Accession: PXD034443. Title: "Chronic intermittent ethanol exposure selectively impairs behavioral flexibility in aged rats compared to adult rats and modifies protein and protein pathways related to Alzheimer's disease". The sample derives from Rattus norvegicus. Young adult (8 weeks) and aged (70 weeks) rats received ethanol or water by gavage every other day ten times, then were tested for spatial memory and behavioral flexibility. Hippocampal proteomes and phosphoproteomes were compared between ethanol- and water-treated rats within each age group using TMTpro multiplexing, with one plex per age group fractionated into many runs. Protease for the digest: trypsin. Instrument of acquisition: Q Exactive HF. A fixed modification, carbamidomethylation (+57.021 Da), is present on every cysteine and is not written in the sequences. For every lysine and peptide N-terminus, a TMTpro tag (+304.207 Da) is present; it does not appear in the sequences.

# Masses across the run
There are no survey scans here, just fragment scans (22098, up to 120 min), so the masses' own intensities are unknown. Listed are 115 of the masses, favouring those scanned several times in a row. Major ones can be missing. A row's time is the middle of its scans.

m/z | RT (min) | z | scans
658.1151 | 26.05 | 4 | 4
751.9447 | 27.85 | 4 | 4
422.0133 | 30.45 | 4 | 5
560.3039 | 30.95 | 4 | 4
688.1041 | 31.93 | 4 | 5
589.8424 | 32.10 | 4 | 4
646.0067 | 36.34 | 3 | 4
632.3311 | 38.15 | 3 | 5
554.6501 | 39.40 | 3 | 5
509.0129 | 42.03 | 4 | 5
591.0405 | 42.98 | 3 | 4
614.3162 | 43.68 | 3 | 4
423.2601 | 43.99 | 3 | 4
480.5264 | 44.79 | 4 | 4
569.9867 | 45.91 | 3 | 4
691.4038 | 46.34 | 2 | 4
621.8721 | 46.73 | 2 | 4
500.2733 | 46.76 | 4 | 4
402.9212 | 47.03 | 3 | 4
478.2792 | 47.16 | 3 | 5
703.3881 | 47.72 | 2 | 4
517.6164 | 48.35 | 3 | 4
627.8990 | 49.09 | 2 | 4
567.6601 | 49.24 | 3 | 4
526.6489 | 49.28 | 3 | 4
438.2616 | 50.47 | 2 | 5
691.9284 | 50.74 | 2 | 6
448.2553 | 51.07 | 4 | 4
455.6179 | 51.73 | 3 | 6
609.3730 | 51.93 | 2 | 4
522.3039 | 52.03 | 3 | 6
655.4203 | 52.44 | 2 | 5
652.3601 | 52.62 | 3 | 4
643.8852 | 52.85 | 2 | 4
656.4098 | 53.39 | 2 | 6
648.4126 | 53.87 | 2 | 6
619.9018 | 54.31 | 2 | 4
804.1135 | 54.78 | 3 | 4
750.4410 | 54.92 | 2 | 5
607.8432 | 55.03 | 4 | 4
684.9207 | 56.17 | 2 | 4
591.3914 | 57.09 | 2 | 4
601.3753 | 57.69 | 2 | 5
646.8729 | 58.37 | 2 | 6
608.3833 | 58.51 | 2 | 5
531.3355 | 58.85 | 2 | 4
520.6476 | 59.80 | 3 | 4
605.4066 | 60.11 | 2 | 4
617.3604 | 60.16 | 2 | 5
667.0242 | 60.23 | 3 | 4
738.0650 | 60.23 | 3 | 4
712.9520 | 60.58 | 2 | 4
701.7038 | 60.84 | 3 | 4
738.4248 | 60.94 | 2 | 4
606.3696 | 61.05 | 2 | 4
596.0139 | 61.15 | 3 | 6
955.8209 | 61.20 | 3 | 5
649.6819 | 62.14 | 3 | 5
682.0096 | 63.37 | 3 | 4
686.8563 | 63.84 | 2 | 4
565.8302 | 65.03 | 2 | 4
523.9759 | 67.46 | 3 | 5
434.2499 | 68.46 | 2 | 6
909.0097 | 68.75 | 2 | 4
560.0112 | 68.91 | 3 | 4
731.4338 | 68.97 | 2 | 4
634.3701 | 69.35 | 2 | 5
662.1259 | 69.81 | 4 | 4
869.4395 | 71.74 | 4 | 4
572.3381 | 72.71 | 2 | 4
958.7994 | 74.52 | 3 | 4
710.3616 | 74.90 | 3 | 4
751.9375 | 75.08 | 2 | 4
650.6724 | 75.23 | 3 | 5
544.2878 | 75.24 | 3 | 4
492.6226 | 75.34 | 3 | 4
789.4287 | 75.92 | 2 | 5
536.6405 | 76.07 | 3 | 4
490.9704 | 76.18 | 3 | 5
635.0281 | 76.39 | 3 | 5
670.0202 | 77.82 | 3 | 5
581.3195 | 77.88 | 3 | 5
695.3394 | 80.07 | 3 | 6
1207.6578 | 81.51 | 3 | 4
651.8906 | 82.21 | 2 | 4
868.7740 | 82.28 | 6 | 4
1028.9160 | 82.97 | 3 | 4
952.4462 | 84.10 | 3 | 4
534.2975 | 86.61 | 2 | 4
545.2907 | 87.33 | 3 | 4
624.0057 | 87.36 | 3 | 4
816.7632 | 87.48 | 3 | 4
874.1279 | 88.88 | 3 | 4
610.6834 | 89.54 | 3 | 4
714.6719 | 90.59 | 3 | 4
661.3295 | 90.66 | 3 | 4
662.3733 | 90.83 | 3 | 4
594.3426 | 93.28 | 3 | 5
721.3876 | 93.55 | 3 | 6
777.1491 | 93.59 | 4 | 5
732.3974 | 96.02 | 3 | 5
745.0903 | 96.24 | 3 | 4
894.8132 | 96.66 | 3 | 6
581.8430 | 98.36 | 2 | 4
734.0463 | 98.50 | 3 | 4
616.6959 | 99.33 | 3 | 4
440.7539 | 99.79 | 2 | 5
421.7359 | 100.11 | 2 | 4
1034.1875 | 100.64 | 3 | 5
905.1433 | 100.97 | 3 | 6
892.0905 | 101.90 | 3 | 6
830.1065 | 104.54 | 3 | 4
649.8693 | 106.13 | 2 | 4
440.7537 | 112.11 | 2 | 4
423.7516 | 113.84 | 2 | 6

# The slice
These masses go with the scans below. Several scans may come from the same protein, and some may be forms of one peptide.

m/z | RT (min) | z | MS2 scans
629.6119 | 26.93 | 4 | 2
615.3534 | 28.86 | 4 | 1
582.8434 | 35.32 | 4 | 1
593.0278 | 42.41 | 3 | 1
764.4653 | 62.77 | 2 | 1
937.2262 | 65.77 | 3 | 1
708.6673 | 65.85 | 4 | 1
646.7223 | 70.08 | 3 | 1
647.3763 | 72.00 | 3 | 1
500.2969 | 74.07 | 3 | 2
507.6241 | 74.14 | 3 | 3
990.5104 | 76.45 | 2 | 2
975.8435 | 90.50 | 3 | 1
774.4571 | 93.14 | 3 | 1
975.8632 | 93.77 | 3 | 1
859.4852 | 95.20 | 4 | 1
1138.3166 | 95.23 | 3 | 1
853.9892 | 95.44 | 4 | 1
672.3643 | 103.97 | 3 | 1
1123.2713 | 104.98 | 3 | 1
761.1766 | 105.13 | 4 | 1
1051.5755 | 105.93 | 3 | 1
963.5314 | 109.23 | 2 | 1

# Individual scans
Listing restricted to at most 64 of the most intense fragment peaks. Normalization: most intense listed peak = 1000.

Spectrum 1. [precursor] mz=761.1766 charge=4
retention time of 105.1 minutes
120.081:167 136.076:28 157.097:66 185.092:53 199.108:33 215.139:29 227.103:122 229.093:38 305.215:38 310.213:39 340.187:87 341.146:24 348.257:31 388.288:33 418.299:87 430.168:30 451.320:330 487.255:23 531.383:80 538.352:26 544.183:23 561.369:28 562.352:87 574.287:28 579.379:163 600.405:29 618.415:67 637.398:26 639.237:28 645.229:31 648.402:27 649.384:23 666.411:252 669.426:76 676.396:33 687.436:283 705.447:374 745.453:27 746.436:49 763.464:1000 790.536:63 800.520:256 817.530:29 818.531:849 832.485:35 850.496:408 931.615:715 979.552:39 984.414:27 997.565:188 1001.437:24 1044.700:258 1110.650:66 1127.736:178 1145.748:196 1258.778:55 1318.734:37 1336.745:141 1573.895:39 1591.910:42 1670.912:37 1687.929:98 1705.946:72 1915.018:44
Candidate: LLSSLLLTMSNNNPELFSPSQK
Est. probability: 99%
Protein: Anaphase promoting complex subunit 7 (Anapc7, D3ZIT4)
Annotated peaks: 763.464 is y4 | 818.531 is b5 | 931.615 is b6 | 850.496 is y5 | 705.447 is b4 | 451.320 is y1 | 687.436 is b4-H2O | 1044.700 is b7 | 800.520 is b5-H2O | 666.411 is y3 | 1145.748 is b8 | 997.565 is y6 | 1127.736 is b8-H2O | 120.081 is immonium F | 579.379 is y2 | 1336.745 is y9 | 227.103 is PE internal | 1687.929 is b13-H2O | 340.187 is PEL internal | 418.299 is b1 | 562.352 is y2-NH3 | 531.383 is b2 | 1705.946 is b13 | 618.415 is b3 | 1110.650 is y7 | 157.097 is SP-CO internal | 790.536 is a5 | 1258.778 is b9-H2O | 185.092 is SP internal | 746.436 is y4-NH3 | 1915.018 is b15-NH3 | 1591.910 is b12 | 979.552 is y6-H2O | 1573.895 is b12-H2O | 229.093 is NN internal | 305.215 is intact tag | 1318.734 is y9-H2O | 832.485 is y5-H2O | 199.108 is PE-CO internal | 430.168 is SNNN internal | 600.405 is b3-H2O | 215.139 is LT internal | 574.287 is PELFS internal | 561.369 is y2-H2O | 648.402 is y3-H2O | 745.453 is y4-H2O | 341.146 is NPE internal | 649.384 is y3-NH3 | 487.255 is PELF internal

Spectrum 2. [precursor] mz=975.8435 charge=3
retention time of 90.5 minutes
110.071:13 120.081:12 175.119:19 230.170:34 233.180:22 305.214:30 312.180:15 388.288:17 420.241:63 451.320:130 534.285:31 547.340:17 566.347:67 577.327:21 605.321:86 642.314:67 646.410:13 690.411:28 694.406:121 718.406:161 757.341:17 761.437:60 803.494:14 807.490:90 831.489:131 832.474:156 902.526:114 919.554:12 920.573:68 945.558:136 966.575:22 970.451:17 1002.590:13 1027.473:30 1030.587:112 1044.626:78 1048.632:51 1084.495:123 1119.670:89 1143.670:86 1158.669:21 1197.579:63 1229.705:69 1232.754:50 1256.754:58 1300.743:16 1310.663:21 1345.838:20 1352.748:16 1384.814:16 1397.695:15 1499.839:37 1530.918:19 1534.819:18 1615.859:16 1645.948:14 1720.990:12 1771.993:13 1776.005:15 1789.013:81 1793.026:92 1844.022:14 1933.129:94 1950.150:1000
Candidate: LEVDAIVNAANNSLLGGGGVDGCIHR
Est. probability: 99%
Protein: ADP-ribose glycohydrolase MACROD1 (Macrod1, Q8K4G6)
Annotated peaks: 832.474 is b5 | 945.558 is b6 | 1084.495 is y11 | 1044.626 is b7 | 1229.705 is b9 | 642.314 is y5 | 1197.579 is y12 | 761.437 is b4 | 1027.473 is y10 | 305.214 is intact tag | 1158.669 is b8 | 1310.663 is y13 | 175.119 is y1 | 970.451 is y9 | 547.340 is b2 | 757.341 is y6 | 1300.743 is b10 | 1615.859 is b13 | 1397.695 is y14 | 312.180 is y2 | 646.410 is b3 | 110.071 is immonium H

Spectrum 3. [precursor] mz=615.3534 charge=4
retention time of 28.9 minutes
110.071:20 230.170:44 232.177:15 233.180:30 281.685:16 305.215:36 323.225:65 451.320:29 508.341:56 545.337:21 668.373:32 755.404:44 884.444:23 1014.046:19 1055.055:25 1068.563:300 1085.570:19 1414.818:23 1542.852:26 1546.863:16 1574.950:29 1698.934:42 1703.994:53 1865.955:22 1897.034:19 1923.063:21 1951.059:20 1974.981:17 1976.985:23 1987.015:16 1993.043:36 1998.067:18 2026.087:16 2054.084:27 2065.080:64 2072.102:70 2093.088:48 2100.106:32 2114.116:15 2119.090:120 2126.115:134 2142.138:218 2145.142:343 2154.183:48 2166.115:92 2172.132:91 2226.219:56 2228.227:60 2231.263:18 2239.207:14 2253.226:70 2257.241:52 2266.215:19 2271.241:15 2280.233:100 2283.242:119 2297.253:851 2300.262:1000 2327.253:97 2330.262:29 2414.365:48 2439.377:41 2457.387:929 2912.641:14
Candidate: TRPTPVKGEESCGK
Est. probability: 90%
Protein: Leucine-rich repeat-containing protein 7 (Lrrc7, P70587)
Annotated peaks: 508.341 is y2 | 1703.994 is b10 | 755.404 is y4 | 1698.934 is y10 | 305.215 is intact tag | 668.373 is y3 | 1574.950 is b9 | 451.320 is y1 | 884.444 is y5 | 1923.063 is a12 | 545.337 is b2-NH3 | 1951.059 is b12 | 1897.034 is y12 | 281.685 is b2++

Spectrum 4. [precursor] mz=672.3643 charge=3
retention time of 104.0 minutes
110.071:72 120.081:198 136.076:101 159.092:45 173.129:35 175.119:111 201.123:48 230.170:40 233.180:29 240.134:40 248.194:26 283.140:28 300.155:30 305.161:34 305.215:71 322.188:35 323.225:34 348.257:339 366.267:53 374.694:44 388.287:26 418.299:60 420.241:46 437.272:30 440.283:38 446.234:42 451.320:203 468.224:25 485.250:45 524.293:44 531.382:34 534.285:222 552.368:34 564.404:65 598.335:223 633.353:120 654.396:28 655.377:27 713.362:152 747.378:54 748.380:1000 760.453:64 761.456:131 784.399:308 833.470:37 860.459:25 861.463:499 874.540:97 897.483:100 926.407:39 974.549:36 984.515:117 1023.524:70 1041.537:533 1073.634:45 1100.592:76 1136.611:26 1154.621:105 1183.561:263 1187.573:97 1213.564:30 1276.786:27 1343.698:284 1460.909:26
Candidate: DNVDLLGSLADLYFR
Est. probability: 99%
Protein: Anaphase promoting complex subunit 7 (Anapc7, D3ZIT4)
Annotated peaks: 748.380 is b4 | 1041.537 is y9 | 861.463 is b5 | 784.399 is y6 | 598.335 is y4 | 534.285 is b2 | 120.081 is immonium F | 713.362 is y5 | 633.353 is b3 | 984.515 is y8 | 175.119 is y1 | 1154.621 is y10 | 136.076 is immonium Y | 897.483 is y7 | 1100.592 is b8-H2O | 305.215 is intact tag | 1023.524 is y9-H2O | 201.123 is SL internal | 420.241 is b1 | 485.250 is y3 | 833.470 is a5 | 974.549 is b6 | 322.188 is y2 | 173.129 is SL-CO internal | 305.161 is y2-NH3 | 300.155 is LAD internal | 1136.611 is y10-H2O | 468.224 is y3-NH3

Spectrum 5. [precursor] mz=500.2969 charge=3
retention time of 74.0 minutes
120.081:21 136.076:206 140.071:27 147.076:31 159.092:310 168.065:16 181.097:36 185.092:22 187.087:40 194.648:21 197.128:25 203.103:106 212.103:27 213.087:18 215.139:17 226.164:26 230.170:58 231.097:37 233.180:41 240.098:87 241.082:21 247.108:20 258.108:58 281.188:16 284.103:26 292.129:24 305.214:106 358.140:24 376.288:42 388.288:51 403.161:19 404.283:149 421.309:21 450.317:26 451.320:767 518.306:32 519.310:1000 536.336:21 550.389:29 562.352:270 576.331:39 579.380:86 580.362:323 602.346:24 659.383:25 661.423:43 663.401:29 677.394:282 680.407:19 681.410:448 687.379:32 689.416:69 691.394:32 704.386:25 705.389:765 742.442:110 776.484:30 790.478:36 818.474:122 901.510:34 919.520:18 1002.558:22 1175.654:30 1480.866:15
Candidate: VDWLTEK
Est. probability: 99%
Protein: Eukaryotic initiation factor 4A-II (Eif4a2, Q5RKI1) (or a close relative)
Annotated peaks: 519.310 is b2 | 451.320 is y1 | 705.389 is b3 | 681.410 is y3 | 580.362 is y2 | 159.092 is immonium W | 677.394 is a3 | 562.352 is y2-H2O | 404.283 is b1 | 818.474 is b4 | 203.103 is TE-CO internal | 305.214 is intact tag | 376.288 is a1 | 231.097 is TE internal | 790.478 is a4 | 901.510 is b5-H2O | 687.379 is b3-H2O | 776.484 is y4-H2O | 663.401 is y3-H2O | 226.164 is y1++ | 197.128 is LT-H2O internal | 213.087 is TE-H2O internal | 919.520 is b5 | 215.139 is LT internal

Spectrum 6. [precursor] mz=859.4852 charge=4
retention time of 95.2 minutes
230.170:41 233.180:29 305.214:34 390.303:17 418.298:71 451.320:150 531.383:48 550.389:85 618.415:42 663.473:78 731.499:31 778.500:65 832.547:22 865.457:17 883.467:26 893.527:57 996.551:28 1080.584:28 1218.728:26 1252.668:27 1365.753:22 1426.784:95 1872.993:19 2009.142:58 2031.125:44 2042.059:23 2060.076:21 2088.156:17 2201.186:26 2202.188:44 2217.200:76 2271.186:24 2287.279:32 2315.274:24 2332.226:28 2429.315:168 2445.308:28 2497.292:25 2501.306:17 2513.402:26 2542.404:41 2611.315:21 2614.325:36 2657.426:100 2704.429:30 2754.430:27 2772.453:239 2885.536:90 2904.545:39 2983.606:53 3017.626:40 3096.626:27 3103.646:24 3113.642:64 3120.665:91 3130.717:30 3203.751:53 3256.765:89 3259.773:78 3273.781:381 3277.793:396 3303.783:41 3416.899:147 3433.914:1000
Candidate: LISLTSALDENKDGNINIDDLVK + a sodium ion in place of a proton (+21.982 Da) (site open)
Est. probability: 90%
Protein: Mitochondrial proton/calcium exchanger protein (Letm1, Q5XIN6)
Annotated peaks: 2772.453 is b20 | 2429.315 is b17 | 451.320 is y1 | 2657.426 is b19 | 2885.536 is b21 | 550.389 is y2 | 663.473 is y3 | 2217.200 is y14 | 418.298 is b1 | 778.500 is y4 | 893.527 is y5 | 531.383 is b2 | 2031.125 is b13 | 2202.188 is b15 | 618.415 is b3 | 2542.404 is b18 | 3017.626 is y22 | 2904.545 is y21 | 305.214 is intact tag | 2287.279 is a16 | 731.499 is b4 | 2704.429 is y19 | 2445.308 is y16 | 2332.226 is y15 | 2754.430 is b20-H2O | 1218.728 is b9 | 2315.274 is b16 | 832.547 is b5 | 390.303 is a1 | 2088.156 is b14

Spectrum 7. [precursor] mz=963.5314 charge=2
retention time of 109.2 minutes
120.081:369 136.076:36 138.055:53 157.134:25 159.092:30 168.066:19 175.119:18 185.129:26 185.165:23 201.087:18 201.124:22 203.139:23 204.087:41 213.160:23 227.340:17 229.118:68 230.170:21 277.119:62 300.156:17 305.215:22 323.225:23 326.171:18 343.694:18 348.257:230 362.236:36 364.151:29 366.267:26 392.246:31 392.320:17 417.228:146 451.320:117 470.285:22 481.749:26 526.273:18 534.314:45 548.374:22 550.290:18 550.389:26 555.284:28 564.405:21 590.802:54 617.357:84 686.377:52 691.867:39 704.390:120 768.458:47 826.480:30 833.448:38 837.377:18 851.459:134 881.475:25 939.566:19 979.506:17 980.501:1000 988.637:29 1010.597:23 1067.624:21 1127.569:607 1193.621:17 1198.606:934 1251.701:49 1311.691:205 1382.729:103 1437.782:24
Candidate: GPGTSFEFALAIVEAL
Est. probability: 99%
Protein: Parkinson disease protein 7 homolog (Park7, O88767)
Annotated peaks: 980.501 is b7 | 1198.606 is b9 | 1127.569 is b8 | 120.081 is immonium F | 1311.691 is b10 | 851.459 is b6 | 704.390 is b5 | 1382.729 is b11 | 617.357 is b4 | 229.118 is VE internal | 277.119 is FE internal | 686.377 is b5-H2O | 833.448 is b6-H2O | 362.236 is b1 | 364.151 is SFE internal | 185.129 is y2-H2O | 185.165 is IV-CO internal | 213.160 is IV internal | 203.139 is y2 | 305.215 is intact tag | 201.124 is VE-CO internal | 201.087 is EA internal | 300.156 is VEA internal

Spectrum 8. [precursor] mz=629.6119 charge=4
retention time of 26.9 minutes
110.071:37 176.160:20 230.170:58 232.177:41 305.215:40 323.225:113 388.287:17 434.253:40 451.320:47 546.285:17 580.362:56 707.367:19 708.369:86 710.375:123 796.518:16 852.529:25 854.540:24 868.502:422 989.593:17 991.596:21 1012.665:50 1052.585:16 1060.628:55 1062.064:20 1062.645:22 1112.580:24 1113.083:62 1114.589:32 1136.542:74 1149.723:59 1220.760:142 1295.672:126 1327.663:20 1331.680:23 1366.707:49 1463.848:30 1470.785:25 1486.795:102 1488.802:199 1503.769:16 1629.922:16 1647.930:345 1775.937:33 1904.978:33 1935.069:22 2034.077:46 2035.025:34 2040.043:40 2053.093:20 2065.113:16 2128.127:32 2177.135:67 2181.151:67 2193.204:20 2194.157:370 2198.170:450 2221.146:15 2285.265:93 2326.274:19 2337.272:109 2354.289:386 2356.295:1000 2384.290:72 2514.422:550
Candidate: no peptide assigned

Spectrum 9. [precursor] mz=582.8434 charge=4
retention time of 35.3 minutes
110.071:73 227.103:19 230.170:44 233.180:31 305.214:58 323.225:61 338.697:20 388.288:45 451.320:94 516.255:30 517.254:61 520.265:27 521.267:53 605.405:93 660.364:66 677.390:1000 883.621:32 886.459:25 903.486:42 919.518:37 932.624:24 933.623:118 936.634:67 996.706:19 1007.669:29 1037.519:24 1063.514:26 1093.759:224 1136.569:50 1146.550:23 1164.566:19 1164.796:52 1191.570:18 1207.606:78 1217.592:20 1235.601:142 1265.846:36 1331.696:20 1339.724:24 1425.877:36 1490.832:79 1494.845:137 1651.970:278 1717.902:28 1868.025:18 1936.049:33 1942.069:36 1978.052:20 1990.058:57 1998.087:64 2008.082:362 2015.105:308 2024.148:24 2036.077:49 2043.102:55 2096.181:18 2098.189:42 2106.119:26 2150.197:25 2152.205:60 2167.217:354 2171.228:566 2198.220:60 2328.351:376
Candidate: RTDPECTAPLKK
Est. probability: 99%
Protein: Cap-specific mRNA (nucleoside-2'-O-)-methyltransferase 1 (Cmtr1, Q5U2Z5)
Annotated peaks: 677.390 is b3 | 2328.351 is precursor | 1651.970 is y9 | 1093.759 is y4 | 1235.601 is b8 | 451.320 is y1 | 1207.606 is a8 | 660.364 is b3-NH3 | 305.214 is intact tag | 1164.796 is y5 | 1136.569 is a7 | 903.486 is b5 | 1425.877 is y7 | 1265.846 is y6 | 883.621 is y2 | 1063.514 is b6 | 886.459 is b5-NH3 | 1146.550 is b7-H2O | 1217.592 is b8-H2O | 1164.566 is b7 | 996.706 is y3

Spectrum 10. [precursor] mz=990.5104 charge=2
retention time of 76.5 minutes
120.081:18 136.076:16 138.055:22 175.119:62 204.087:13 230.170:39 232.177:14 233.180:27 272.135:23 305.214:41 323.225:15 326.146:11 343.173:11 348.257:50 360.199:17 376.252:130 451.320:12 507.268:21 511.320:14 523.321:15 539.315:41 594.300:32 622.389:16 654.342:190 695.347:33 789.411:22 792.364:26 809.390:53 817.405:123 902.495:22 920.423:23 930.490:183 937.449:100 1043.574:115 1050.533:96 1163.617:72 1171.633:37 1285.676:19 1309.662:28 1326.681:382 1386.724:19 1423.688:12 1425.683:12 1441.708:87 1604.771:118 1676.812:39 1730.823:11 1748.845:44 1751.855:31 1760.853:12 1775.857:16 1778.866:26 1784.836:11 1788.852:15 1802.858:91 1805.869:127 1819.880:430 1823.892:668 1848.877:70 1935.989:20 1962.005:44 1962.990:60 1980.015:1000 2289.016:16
Candidate: AYDYLIQNTSFANR
Est. probability: 99%
Protein: Tripeptidyl-peptidase 2 (Tpp2, Q64560)
Annotated peaks: 1980.015 is precursor | 1326.681 is y11 | 654.342 is b3 | 930.490 is b5 | 376.252 is b1 | 817.405 is b4 | 1604.771 is y13 | 1043.574 is b6 | 937.449 is y8 | 1050.533 is y9 | 1441.708 is y12 | 1163.617 is y10 | 175.119 is y1 | 809.390 is y7 | 348.257 is a1 | 539.315 is b2 | 305.214 is intact tag | 1171.633 is b7 | 695.347 is y6 | 594.300 is y5 | 1309.662 is y11-NH3 | 792.364 is y7-NH3 | 920.423 is y8-NH3 | 272.135 is y2-NH3 | 789.411 is a4 | 902.495 is a5 | 507.268 is y4 | 1386.724 is b9 | 1285.676 is b8 | 120.081 is immonium F | 360.199 is y3 | 136.076 is immonium Y | 511.320 is a2 | 1423.688 is y12-H2O | 343.173 is y3-NH3

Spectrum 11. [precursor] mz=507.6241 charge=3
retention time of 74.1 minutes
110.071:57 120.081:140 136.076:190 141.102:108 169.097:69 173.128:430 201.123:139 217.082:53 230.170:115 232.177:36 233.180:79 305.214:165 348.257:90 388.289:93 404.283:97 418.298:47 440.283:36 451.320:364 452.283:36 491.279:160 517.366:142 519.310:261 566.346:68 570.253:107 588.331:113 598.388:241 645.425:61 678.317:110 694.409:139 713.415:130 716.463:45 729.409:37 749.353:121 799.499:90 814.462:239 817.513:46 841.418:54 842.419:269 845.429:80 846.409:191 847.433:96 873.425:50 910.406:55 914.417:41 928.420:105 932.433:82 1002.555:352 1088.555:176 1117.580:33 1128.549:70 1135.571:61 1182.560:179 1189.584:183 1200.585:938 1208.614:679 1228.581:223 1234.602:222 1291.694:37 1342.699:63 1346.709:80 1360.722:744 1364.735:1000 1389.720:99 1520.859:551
Candidate: not identified

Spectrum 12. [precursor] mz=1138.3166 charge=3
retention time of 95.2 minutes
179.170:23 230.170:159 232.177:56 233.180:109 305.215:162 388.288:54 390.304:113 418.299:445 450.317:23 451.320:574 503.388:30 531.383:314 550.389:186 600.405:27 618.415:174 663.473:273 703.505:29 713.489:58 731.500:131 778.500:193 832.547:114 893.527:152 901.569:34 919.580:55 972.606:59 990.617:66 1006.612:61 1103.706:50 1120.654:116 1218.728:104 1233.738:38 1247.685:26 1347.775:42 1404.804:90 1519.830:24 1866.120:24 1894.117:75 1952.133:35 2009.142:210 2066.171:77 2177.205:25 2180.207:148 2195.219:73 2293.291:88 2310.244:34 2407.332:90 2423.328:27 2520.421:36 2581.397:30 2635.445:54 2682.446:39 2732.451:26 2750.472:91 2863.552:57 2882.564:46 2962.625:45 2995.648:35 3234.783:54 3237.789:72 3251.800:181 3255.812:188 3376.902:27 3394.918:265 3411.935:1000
Compared with scan 6, the neutral mass is about 21.98 Da lighter. Shared peaks include that scan's b4, b5, b9, y1, y2, y3, y4 and y5. Moved by the same mass: scan 6's b13 to 2009.142, b14 to 2066.171, b15 to 2180.207, b16 to 2293.291, b17 to 2407.332.
Candidate: LISLTSALDENKDGNINIDDLVK
Est. probability: 99%
Protein: Mitochondrial proton/calcium exchanger protein (Letm1, Q5XIN6)
Annotated peaks: 451.320 is y1 | 418.299 is b1 | 531.383 is b2 | 663.473 is y3 | 2009.142 is b13 | 778.500 is y4 | 550.389 is y2 | 618.415 is b3 | 305.215 is intact tag | 893.527 is y5 | 2180.207 is b15 | 731.500 is b4 | 1120.654 is y7 | 832.547 is b5 | 390.304 is a1 | 1218.728 is b9 | 2750.472 is b20 | 2407.332 is b17 | 1404.804 is y10 | 2293.291 is b16 | 2066.171 is b14 | 1894.117 is b12 | 2195.219 is y14 | 990.617 is b7 | 1006.612 is y6 | 972.606 is b7-H2O | 713.489 is b4-H2O | 2863.552 is b21 | 919.580 is b6 | 2635.445 is b19 | 1103.706 is b8 | 2882.564 is y21 | 2962.625 is b22 | 1347.775 is b10 | 2682.446 is y19 | 1233.738 is y8 | 2520.421 is b18 | 1952.133 is y12 | 2995.648 is y22 | 2310.244 is y15 | 901.569 is b6-H2O | 2581.397 is y18 | 503.388 is a2 | 703.505 is a4 | 600.405 is b3-H2O | 2423.328 is y16 | 1247.685 is y17++ | 2732.451 is b20-H2O | 2177.205 is y14-H2O | 1866.120 is a12 | 1519.830 is y11

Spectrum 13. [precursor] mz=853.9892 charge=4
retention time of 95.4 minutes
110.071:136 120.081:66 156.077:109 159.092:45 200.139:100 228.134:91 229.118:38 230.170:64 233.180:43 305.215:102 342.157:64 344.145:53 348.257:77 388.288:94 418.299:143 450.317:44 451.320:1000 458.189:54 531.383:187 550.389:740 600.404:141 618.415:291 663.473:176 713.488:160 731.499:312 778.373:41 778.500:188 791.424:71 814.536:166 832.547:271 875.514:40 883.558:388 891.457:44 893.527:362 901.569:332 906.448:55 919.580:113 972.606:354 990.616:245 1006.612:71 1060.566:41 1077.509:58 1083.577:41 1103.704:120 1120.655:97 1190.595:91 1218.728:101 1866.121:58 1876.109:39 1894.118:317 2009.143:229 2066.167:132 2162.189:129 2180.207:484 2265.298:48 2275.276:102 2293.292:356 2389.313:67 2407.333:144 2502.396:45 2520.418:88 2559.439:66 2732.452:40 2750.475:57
Same neutral mass as scan 12, at another charge and at about the same time. The peaks in common include that scan's b20, y1, y2, y3, y4, y5, y6 and y7.
Candidate: LISLTSALDENKDGNINIDDLVK
Est. probability: 99%
Protein: Mitochondrial proton/calcium exchanger protein (Letm1, Q5XIN6)
Annotated peaks: 451.320 is y1 | 550.389 is y2 | 2180.207 is b15 | 893.527 is y5 | 2293.292 is b16 | 972.606 is b7-H2O | 901.569 is b6-H2O | 1894.118 is b12 | 731.499 is b4 | 618.415 is b3 | 832.547 is b5 | 990.616 is b7 | 2009.143 is b13 | 778.500 is y4 | 531.383 is b2 | 663.473 is y3 | 814.536 is b5-H2O | 713.488 is b4-H2O | 2407.333 is b17 | 418.299 is b1 | 600.404 is b3-H2O | 2066.167 is b14 | 2162.189 is b15-H2O | 1103.704 is b8 | 919.580 is b6 | 2275.276 is b16-H2O | 305.215 is intact tag | 1218.728 is b9 | 200.139 is NI-CO internal | 1120.655 is y7 | 228.134 is NI internal | 2520.418 is b18 | 791.424 is DENK internal | 1006.612 is y6 | 2389.313 is b17-H2O | 1866.121 is a12 | 2750.475 is b20 | 458.189 is NIDD internal | 344.145 is IDD internal | 2265.298 is a16 | 2502.396 is b18-H2O | 875.514 is y5-H2O | 2732.452 is b20-H2O | 1876.109 is b12-H2O | 229.118 is LD internal

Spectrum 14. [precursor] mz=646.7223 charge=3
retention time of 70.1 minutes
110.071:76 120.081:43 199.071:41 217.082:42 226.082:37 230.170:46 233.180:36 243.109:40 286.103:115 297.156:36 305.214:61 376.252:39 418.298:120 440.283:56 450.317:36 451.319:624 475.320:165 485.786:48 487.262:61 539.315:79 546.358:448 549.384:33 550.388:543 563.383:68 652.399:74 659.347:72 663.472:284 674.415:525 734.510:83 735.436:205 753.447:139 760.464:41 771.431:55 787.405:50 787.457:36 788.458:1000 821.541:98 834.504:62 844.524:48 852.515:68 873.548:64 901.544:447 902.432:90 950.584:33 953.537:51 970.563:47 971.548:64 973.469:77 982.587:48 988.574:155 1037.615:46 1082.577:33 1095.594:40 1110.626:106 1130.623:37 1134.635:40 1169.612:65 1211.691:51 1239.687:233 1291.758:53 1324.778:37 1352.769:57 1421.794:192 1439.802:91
Candidate: LGAQNLSESALVK
Est. probability: 99%
Protein: Parkinson disease protein 7 homolog (Park7, O88767)
Annotated peaks: 788.458 is b5 | 451.319 is y1 | 550.388 is y2 | 674.415 is b4 | 546.358 is b3 | 901.544 is b6 | 663.472 is y3 | 475.320 is b2 | 988.574 is b7 | 418.298 is b1 | 821.541 is y5 | 734.510 is y4 | 971.548 is b7-NH3 | 873.548 is a6 | 305.214 is intact tag | 771.431 is b5-NH3 | 970.563 is b7-H2O | 1037.615 is y7 | 217.082 is SE internal | 199.071 is SE-H2O internal | 760.464 is a5 | 243.109 is QN internal | 950.584 is y6

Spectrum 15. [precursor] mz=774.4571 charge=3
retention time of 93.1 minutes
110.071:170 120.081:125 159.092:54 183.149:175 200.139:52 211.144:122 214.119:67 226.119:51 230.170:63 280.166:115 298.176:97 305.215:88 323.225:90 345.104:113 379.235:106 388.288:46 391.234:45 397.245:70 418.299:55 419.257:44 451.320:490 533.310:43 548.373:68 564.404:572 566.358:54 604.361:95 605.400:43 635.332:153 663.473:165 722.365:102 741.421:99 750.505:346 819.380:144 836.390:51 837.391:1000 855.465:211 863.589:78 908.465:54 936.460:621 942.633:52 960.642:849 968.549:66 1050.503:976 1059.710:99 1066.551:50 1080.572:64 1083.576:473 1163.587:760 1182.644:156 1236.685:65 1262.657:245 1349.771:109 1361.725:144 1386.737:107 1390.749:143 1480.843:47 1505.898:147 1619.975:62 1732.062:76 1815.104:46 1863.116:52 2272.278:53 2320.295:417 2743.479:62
Candidate: NTDSDVNLVVPLSVIK
Est. probability: 99%
Protein: Cap-specific mRNA (nucleoside-2'-O-)-methyltransferase 1 (Cmtr1, Q5U2Z5)
Annotated peaks: 837.391 is b5 | 1050.503 is b7 | 960.642 is y6 | 1163.587 is b8 | 936.460 is b6 | 564.404 is y2 | 451.320 is y1 | 750.505 is y4 | 1262.657 is b9 | 183.149 is PL-CO internal | 663.473 is y3 | 635.332 is b3 | 819.380 is b5-H2O | 1361.725 is b10 | 211.144 is PL internal | 280.166 is PLS-H2O internal | 722.365 is b4 | 1059.710 is y7 | 298.176 is PLS internal | 305.215 is intact tag | 863.589 is y5 | 397.245 is VPLS internal | 214.119 is VN internal | 908.465 is a6 | 942.633 is y6-H2O | 419.257 is b1

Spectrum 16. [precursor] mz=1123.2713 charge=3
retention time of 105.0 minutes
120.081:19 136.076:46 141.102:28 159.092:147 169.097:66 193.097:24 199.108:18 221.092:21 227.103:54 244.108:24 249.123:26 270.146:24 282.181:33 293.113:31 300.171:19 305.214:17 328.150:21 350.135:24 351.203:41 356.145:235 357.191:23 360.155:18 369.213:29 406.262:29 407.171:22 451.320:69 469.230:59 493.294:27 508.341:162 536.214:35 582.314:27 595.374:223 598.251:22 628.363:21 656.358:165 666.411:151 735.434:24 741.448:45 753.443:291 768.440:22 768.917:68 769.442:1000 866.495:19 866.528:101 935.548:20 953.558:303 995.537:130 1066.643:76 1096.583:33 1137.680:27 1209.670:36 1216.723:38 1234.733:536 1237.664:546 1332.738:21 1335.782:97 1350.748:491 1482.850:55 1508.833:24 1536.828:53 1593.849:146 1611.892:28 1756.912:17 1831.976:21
Candidate: TSYLPEEILWGYEFTPAISLSASGK
Est. probability: 99%
Protein: ATP-sensitive inward rectifier potassium channel 10 (Kcnj10, P49655)
Annotated peaks: 769.442 is b4 | 1237.664 is b8 | 1234.733 is y10 | 1350.748 is b9 | 953.558 is y7 | 753.443 is y5 | 356.145 is PEE internal | 595.374 is y3 | 656.358 is b3 | 508.341 is y2 | 666.411 is y4 | 159.092 is immonium W | 1593.849 is b11 | 995.537 is b6 | 866.528 is y6 | 1335.782 is y11 | 1066.643 is y8 | 451.320 is y1 | 169.097 is PA internal | 469.230 is LPEE internal | 1482.850 is y12 | 227.103 is PE internal | 1536.828 is b10 | 136.076 is immonium Y | 741.448 is a4 | 1216.723 is y10-H2O | 1209.670 is a8 | 536.214 is WGYE internal | 282.181 is PAI internal | 293.113 is YE internal | 406.262 is b1 | 369.213 is PAIS internal | 1611.892 is y13 | 141.102 is PA-CO internal | 493.294 is b2 | 582.314 is PEEIL internal | 1137.680 is y9 | 249.123 is FT internal | 1508.833 is a10 | 244.108 is WG internal | 193.097 is GY-CO internal | 735.434 is y5-H2O | 270.146 is TPA internal | 350.135 is GYE internal | 357.191 is LWG internal | 407.171 is WGY internal | 1332.738 is b9-H2O | 628.363 is a3 | 1831.976 is y15 | 221.092 is GY internal | 935.548 is y7-H2O | 300.171 is LW internal | 120.081 is immonium F | 866.495 is b5 | 199.108 is TP internal | 305.214 is intact tag | 1756.912 is b12

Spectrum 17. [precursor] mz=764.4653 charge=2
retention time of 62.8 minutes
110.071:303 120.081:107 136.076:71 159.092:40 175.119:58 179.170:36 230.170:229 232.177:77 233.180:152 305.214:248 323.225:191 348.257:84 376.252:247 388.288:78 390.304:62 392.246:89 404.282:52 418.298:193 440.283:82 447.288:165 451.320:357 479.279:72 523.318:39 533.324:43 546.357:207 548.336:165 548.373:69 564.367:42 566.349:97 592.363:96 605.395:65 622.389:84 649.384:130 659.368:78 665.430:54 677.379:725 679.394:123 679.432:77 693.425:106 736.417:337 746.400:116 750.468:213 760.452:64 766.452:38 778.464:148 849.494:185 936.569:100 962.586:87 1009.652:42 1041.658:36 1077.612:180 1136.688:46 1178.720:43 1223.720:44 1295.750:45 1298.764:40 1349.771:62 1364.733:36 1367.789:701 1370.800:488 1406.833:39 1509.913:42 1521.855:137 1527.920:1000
Candidate: SSLSVALDK
Est. probability: 99%
Protein: E3 ubiquitin-protein ligase MIB2 (Mib2, A6IUR4)
Annotated peaks: 1527.920 is precursor | 451.320 is y1 | 305.214 is intact tag | 750.468 is y4 | 849.494 is b6 | 1077.612 is b8 | 548.336 is y2-H2O | 778.464 is b5 | 679.394 is b4 | 936.569 is y6 | 566.349 is y2 | 592.363 is b3 | 392.246 is b1 | 962.586 is b7 | 679.432 is y3 | 479.279 is b2 | 760.452 is b5-H2O | 1136.688 is y8 | 564.367 is a3

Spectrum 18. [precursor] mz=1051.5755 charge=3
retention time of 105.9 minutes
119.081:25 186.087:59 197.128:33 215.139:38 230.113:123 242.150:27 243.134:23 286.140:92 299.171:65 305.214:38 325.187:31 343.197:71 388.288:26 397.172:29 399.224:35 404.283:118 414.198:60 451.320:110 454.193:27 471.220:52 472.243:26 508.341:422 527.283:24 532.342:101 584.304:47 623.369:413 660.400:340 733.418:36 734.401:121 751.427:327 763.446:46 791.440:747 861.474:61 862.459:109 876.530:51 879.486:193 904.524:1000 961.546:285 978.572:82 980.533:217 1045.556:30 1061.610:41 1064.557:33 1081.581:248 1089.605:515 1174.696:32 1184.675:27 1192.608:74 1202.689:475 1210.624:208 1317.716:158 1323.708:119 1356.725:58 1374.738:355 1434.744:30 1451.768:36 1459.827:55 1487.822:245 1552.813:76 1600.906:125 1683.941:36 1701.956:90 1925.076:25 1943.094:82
Candidate: VQQMIGQIDGLITQLETTQQN[+0.9840]GK
Est. probability: 99%
Protein: Mitochondrial proton/calcium exchanger protein (Letm1, Q5XIN6)
Annotated peaks: 904.524 is b5 | 791.440 is b4 | 1089.605 is b7 | 1202.689 is b8 | 508.341 is y2 | 623.369 is y3 | 1374.738 is b10 | 660.400 is b3 | 751.427 is y4 | 961.546 is b6 | 1081.581 is y7 | 1487.822 is b11 | 980.533 is y6 | 1210.624 is y8 | 879.486 is y5 | 1317.716 is b9 | 1600.906 is b12 | 230.113 is TQ internal | 734.401 is y4-NH3 | 1323.708 is y9 | 404.283 is b1 | 451.320 is y1 | 862.459 is y5-NH3 | 532.342 is b2 | 286.140 is IDG internal | 1701.956 is b13 | 1943.094 is b15 | 1552.813 is y11 | 1192.608 is y8-H2O | 343.197 is ITQ internal | 299.171 is IGQ internal | 414.198 is GQID internal | 186.087 is GQ internal | 1356.725 is b10-H2O | 1459.827 is a11 | 876.530 is a5 | 763.446 is a4 | 1061.610 is a7 | 215.139 is IT internal | 305.214 is intact tag | 733.418 is y4-H2O | 1683.941 is b13-H2O | 1451.768 is y10 | 399.224 is IDGL internal | 197.128 is IT-H2O internal | 1064.557 is y7-NH3 | 1174.696 is a8 | 325.187 is ITQ-H2O internal | 1434.744 is y10-NH3 | 1184.675 is b8-H2O | 242.150 is QI internal | 472.243 is TQLE internal | 1925.076 is b15-H2O | 243.134 is LE internal

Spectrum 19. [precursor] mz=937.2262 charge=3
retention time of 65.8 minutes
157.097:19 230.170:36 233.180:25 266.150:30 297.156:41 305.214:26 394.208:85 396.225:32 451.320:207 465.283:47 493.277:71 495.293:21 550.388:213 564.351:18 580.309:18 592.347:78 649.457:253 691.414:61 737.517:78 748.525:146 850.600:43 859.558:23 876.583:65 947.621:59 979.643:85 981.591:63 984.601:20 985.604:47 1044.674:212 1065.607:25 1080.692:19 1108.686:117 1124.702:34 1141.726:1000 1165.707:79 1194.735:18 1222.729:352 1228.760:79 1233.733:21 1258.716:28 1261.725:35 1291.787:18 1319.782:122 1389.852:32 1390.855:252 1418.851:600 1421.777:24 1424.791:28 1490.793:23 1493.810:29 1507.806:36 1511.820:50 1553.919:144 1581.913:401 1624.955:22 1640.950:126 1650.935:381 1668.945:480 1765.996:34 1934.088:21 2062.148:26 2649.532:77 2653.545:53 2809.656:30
Candidate: KLEEGGPVYSPPAQVVVK
Est. probability: 99%
Protein: Mitochondrial proton/calcium exchanger protein (Letm1, Q5XIN6)
Annotated peaks: 1141.726 is y8 | 1418.851 is b8 | 1668.945 is b10 | 1581.913 is b9 | 1650.935 is b10-H2O | 1222.729 is b6 | 649.457 is y3 | 1390.855 is a8 | 550.388 is y2 | 1044.674 is y7 | 451.320 is y1 | 748.525 is y4 | 1553.919 is a9 | 1640.950 is a10 | 1319.782 is b7 | 1108.686 is b4 | 394.208 is PPAQ internal | 979.643 is b3 | 1165.707 is b5 | 1228.760 is y9 | 737.517 is b1 | 592.347 is PPAQVV internal | 493.277 is PPAQV internal | 876.583 is y5 | 947.621 is y6 | 850.600 is b2 | 297.156 is PAQ internal | 1765.996 is b11 | 1124.702 is y8-NH3 | 396.225 is PAQV internal | 2809.656 is precursor | 266.150 is PPA internal | 305.214 is intact tag | 2062.148 is b14 | 859.558 is y5-NH3 | 495.293 is PAQVV internal | 1934.088 is b13 | 1080.692 is a4 | 1194.735 is a6 | 1291.787 is a7

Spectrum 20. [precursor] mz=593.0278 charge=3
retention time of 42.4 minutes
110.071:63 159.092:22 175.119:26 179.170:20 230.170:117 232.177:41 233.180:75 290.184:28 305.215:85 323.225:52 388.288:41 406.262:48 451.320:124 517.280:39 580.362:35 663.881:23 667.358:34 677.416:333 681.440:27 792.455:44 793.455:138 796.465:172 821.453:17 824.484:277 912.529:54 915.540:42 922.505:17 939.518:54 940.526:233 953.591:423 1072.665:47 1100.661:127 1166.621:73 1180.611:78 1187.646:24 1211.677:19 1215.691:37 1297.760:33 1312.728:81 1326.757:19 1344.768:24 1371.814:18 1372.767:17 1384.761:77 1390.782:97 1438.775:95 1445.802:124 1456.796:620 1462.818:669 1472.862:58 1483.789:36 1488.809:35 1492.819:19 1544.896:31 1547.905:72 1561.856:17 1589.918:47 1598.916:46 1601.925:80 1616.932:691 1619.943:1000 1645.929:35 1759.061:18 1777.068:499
Candidate: TKDFPEK
Est. probability: 99%
Protein: Large ribosomal subunit protein mL45 (Mrpl45, A0A8I5ZTB9)
Annotated peaks: 1777.068 is precursor | 953.591 is b3 | 677.416 is y3 | 824.484 is y4 | 1100.661 is b4 | 451.320 is y1 | 305.215 is intact tag | 939.518 is y5 | 406.262 is b1 | 1072.665 is a4 | 580.362 is y2 | 663.881 is b6++ | 1326.757 is b6 | 1371.814 is y6

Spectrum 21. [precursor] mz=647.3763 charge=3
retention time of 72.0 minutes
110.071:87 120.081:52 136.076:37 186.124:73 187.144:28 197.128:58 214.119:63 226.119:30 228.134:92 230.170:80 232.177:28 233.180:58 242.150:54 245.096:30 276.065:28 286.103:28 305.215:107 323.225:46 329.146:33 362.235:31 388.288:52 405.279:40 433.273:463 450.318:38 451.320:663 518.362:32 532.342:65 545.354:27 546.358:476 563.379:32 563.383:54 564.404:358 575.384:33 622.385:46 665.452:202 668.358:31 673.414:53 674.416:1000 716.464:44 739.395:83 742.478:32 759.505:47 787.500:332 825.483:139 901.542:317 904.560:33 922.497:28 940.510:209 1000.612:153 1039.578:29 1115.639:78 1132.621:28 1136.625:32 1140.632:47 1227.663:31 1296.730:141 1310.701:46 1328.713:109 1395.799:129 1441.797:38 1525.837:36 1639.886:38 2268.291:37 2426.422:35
Candidate: QLQINVDCTLK
Est. probability: 99%
Protein: TGF-beta activated kinase 1 (MAP3K7) binding protein 3 (Tab3, A0A8I6ABN5)
Annotated peaks: 674.416 is b3 | 451.320 is y1 | 546.358 is b2 | 433.273 is b1 | 564.404 is y2 | 787.500 is b4 | 901.542 is b5 | 940.510 is y5 | 665.452 is y3 | 1000.612 is b6 | 825.483 is y4 | 305.215 is intact tag | 228.134 is IN internal | 1115.639 is b7 | 186.124 is NV-CO internal | 214.119 is NV internal | 242.150 is LQ internal | 759.505 is a4 | 405.279 is a1 | 329.146 is NVD internal | 518.362 is a2 | 1039.578 is y6 | 922.497 is y5-H2O | 276.065 is DC internal

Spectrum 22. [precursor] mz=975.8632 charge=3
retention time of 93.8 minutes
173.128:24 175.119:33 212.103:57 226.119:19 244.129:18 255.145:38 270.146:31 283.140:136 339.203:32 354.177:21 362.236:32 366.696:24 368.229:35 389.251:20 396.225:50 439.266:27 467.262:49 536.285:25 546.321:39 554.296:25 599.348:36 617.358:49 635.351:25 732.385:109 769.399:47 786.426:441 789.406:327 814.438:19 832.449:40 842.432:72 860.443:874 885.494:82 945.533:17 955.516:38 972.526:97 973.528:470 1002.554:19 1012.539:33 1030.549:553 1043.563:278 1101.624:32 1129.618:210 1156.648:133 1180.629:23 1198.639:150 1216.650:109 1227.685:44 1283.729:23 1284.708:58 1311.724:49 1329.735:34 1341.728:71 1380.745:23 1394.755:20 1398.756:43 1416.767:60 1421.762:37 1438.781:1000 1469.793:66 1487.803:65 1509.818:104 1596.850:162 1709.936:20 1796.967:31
Candidate: GPSADGALGVSISAPGGAIASVPNWTLR
Est. probability: 99%
Protein: Tripeptidyl-peptidase 2 (Tpp2, Q64560)
Annotated peaks: 1438.781 is y14 | 860.443 is b7 | 1030.549 is b9 | 973.528 is b8 | 786.426 is y6 | 789.406 is b6 | 1043.563 is y9 | 1129.618 is b10 | 1596.850 is y16 | 1198.639 is b11-H2O | 283.140 is APGG internal | 1156.648 is y10 | 1216.650 is b11 | 732.385 is b5 | 1509.818 is y15 | 972.526 is y8 | 885.494 is y7 | 842.432 is b7-H2O | 1341.728 is y13 | 1469.793 is b14-H2O | 1487.803 is b14 | 1416.767 is b13 | 1284.708 is y12 | 212.103 is PN internal | 396.225 is PGGAI internal | 1311.724 is b12-H2O | 617.358 is b4 | 467.262 is PGGAIA internal | 769.399 is y6-NH3 | 1227.685 is y11 | 1398.756 is b13-H2O | 832.449 is a7 | 546.321 is b3 | 955.516 is b8-H2O | 1421.762 is y14-NH3 | 599.348 is b4-H2O | 1329.735 is b12 | 1012.539 is b9-H2O | 175.119 is y1 | 362.236 is b1 | 1101.624 is a10 | 1796.967 is y18 | 1709.936 is y17 | 389.251 is y3 | 1002.554 is a9 | 226.119 is APG internal | 244.129 is GVS internal | 945.533 is a8

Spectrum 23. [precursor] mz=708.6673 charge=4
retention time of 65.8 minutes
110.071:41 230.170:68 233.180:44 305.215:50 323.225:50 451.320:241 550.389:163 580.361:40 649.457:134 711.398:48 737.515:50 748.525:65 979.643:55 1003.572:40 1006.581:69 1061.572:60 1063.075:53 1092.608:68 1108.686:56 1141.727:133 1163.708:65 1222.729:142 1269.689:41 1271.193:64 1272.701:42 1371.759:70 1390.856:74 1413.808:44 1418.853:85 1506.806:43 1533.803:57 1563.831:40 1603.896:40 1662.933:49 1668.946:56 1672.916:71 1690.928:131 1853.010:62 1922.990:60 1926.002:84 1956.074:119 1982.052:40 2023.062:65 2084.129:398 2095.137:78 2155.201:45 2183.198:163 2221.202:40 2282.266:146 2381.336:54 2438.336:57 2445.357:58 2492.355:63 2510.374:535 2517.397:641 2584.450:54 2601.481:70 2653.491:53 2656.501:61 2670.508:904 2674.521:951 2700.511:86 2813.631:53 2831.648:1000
Candidate: unidentified

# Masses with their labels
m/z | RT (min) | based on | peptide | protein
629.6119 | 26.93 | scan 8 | unassigned | -
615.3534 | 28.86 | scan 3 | TRPTPVKGEESCGK | Lrrc7
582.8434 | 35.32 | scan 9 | RTDPECTAPLKK | Cmtr1
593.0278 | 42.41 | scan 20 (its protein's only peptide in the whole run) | TKDFPEK | Mrpl45 (rests on one peptide)
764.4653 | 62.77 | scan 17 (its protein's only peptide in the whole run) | SSLSVALDK | Mib2 (rests on one peptide)
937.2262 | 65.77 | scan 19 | KLEEGGPVYSPPAQVVVK | Letm1
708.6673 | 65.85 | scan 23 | unassigned | -
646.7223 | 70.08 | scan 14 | LGAQNLSESALVK | Park7
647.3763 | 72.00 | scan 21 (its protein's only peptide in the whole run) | QLQINVDCTLK | Tab3 (rests on one peptide)
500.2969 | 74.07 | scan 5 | VDWLTEK | Eif4a2 (or a close relative)
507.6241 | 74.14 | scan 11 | unassigned | -
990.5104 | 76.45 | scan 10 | AYDYLIQNTSFANR | Tpp2
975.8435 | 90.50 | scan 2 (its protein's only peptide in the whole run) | LEVDAIVNAANNSLLGGGGVDGCIHR | Macrod1 (rests on one peptide)
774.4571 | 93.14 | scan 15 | NTDSDVNLVVPLSVIK | Cmtr1
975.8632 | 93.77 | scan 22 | GPSADGALGVSISAPGGAIASVPNWTLR | Tpp2
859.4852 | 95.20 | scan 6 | LISLTSALDENKDGNINIDDLVK + a sodium ion in place of a proton (+21.982 Da) (site open) | Letm1
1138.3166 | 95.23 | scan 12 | LISLTSALDENKDGNINIDDLVK | Letm1
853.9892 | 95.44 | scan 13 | LISLTSALDENKDGNINIDDLVK | Letm1
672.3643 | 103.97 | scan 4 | DNVDLLGSLADLYFR | Anapc7
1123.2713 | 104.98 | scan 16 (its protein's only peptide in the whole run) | TSYLPEEILWGYEFTPAISLSASGK | Kcnj10 (rests on one peptide)
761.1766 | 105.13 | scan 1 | LLSSLLLTMSNNNPELFSPSQK | Anapc7
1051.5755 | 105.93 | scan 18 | VQQMIGQIDGLITQLETTQQN[+0.9840]GK | Letm1
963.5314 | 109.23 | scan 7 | GPGTSFEFALAIVEAL | Park7

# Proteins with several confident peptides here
- Scans 1 and 4: 2 peptides of Anaphase promoting complex subunit 7 (Anapc7, D3ZIT4). These scans cover residues 88-109 and 302-316 of its 632 residues.
- Scans 6, 12, 13, 18 and 19: 3 peptides of Mitochondrial proton/calcium exchanger protein (Letm1, Q5XIN6). These scans cover residues 132-149, 611-633 and 668-690 of its 739 residues.
- Scans 7 and 14: 2 peptides of Parkinson disease protein 7 homolog (Park7, O88767). These scans cover residues 77-89 and 157-172 of its 189 residues.
- Scans 9 and 15: 2 peptides of Cap-specific mRNA (nucleoside-2'-O-)-methyltransferase 1 (Cmtr1, Q5U2Z5). These scans cover residues 4-15 and 471-486 of its 837 residues.
- Scans 10 and 22: 2 peptides of Tripeptidyl-peptidase 2 (Tpp2, Q64560). These scans cover residues 413-440 and 507-520 of its 1249 residues.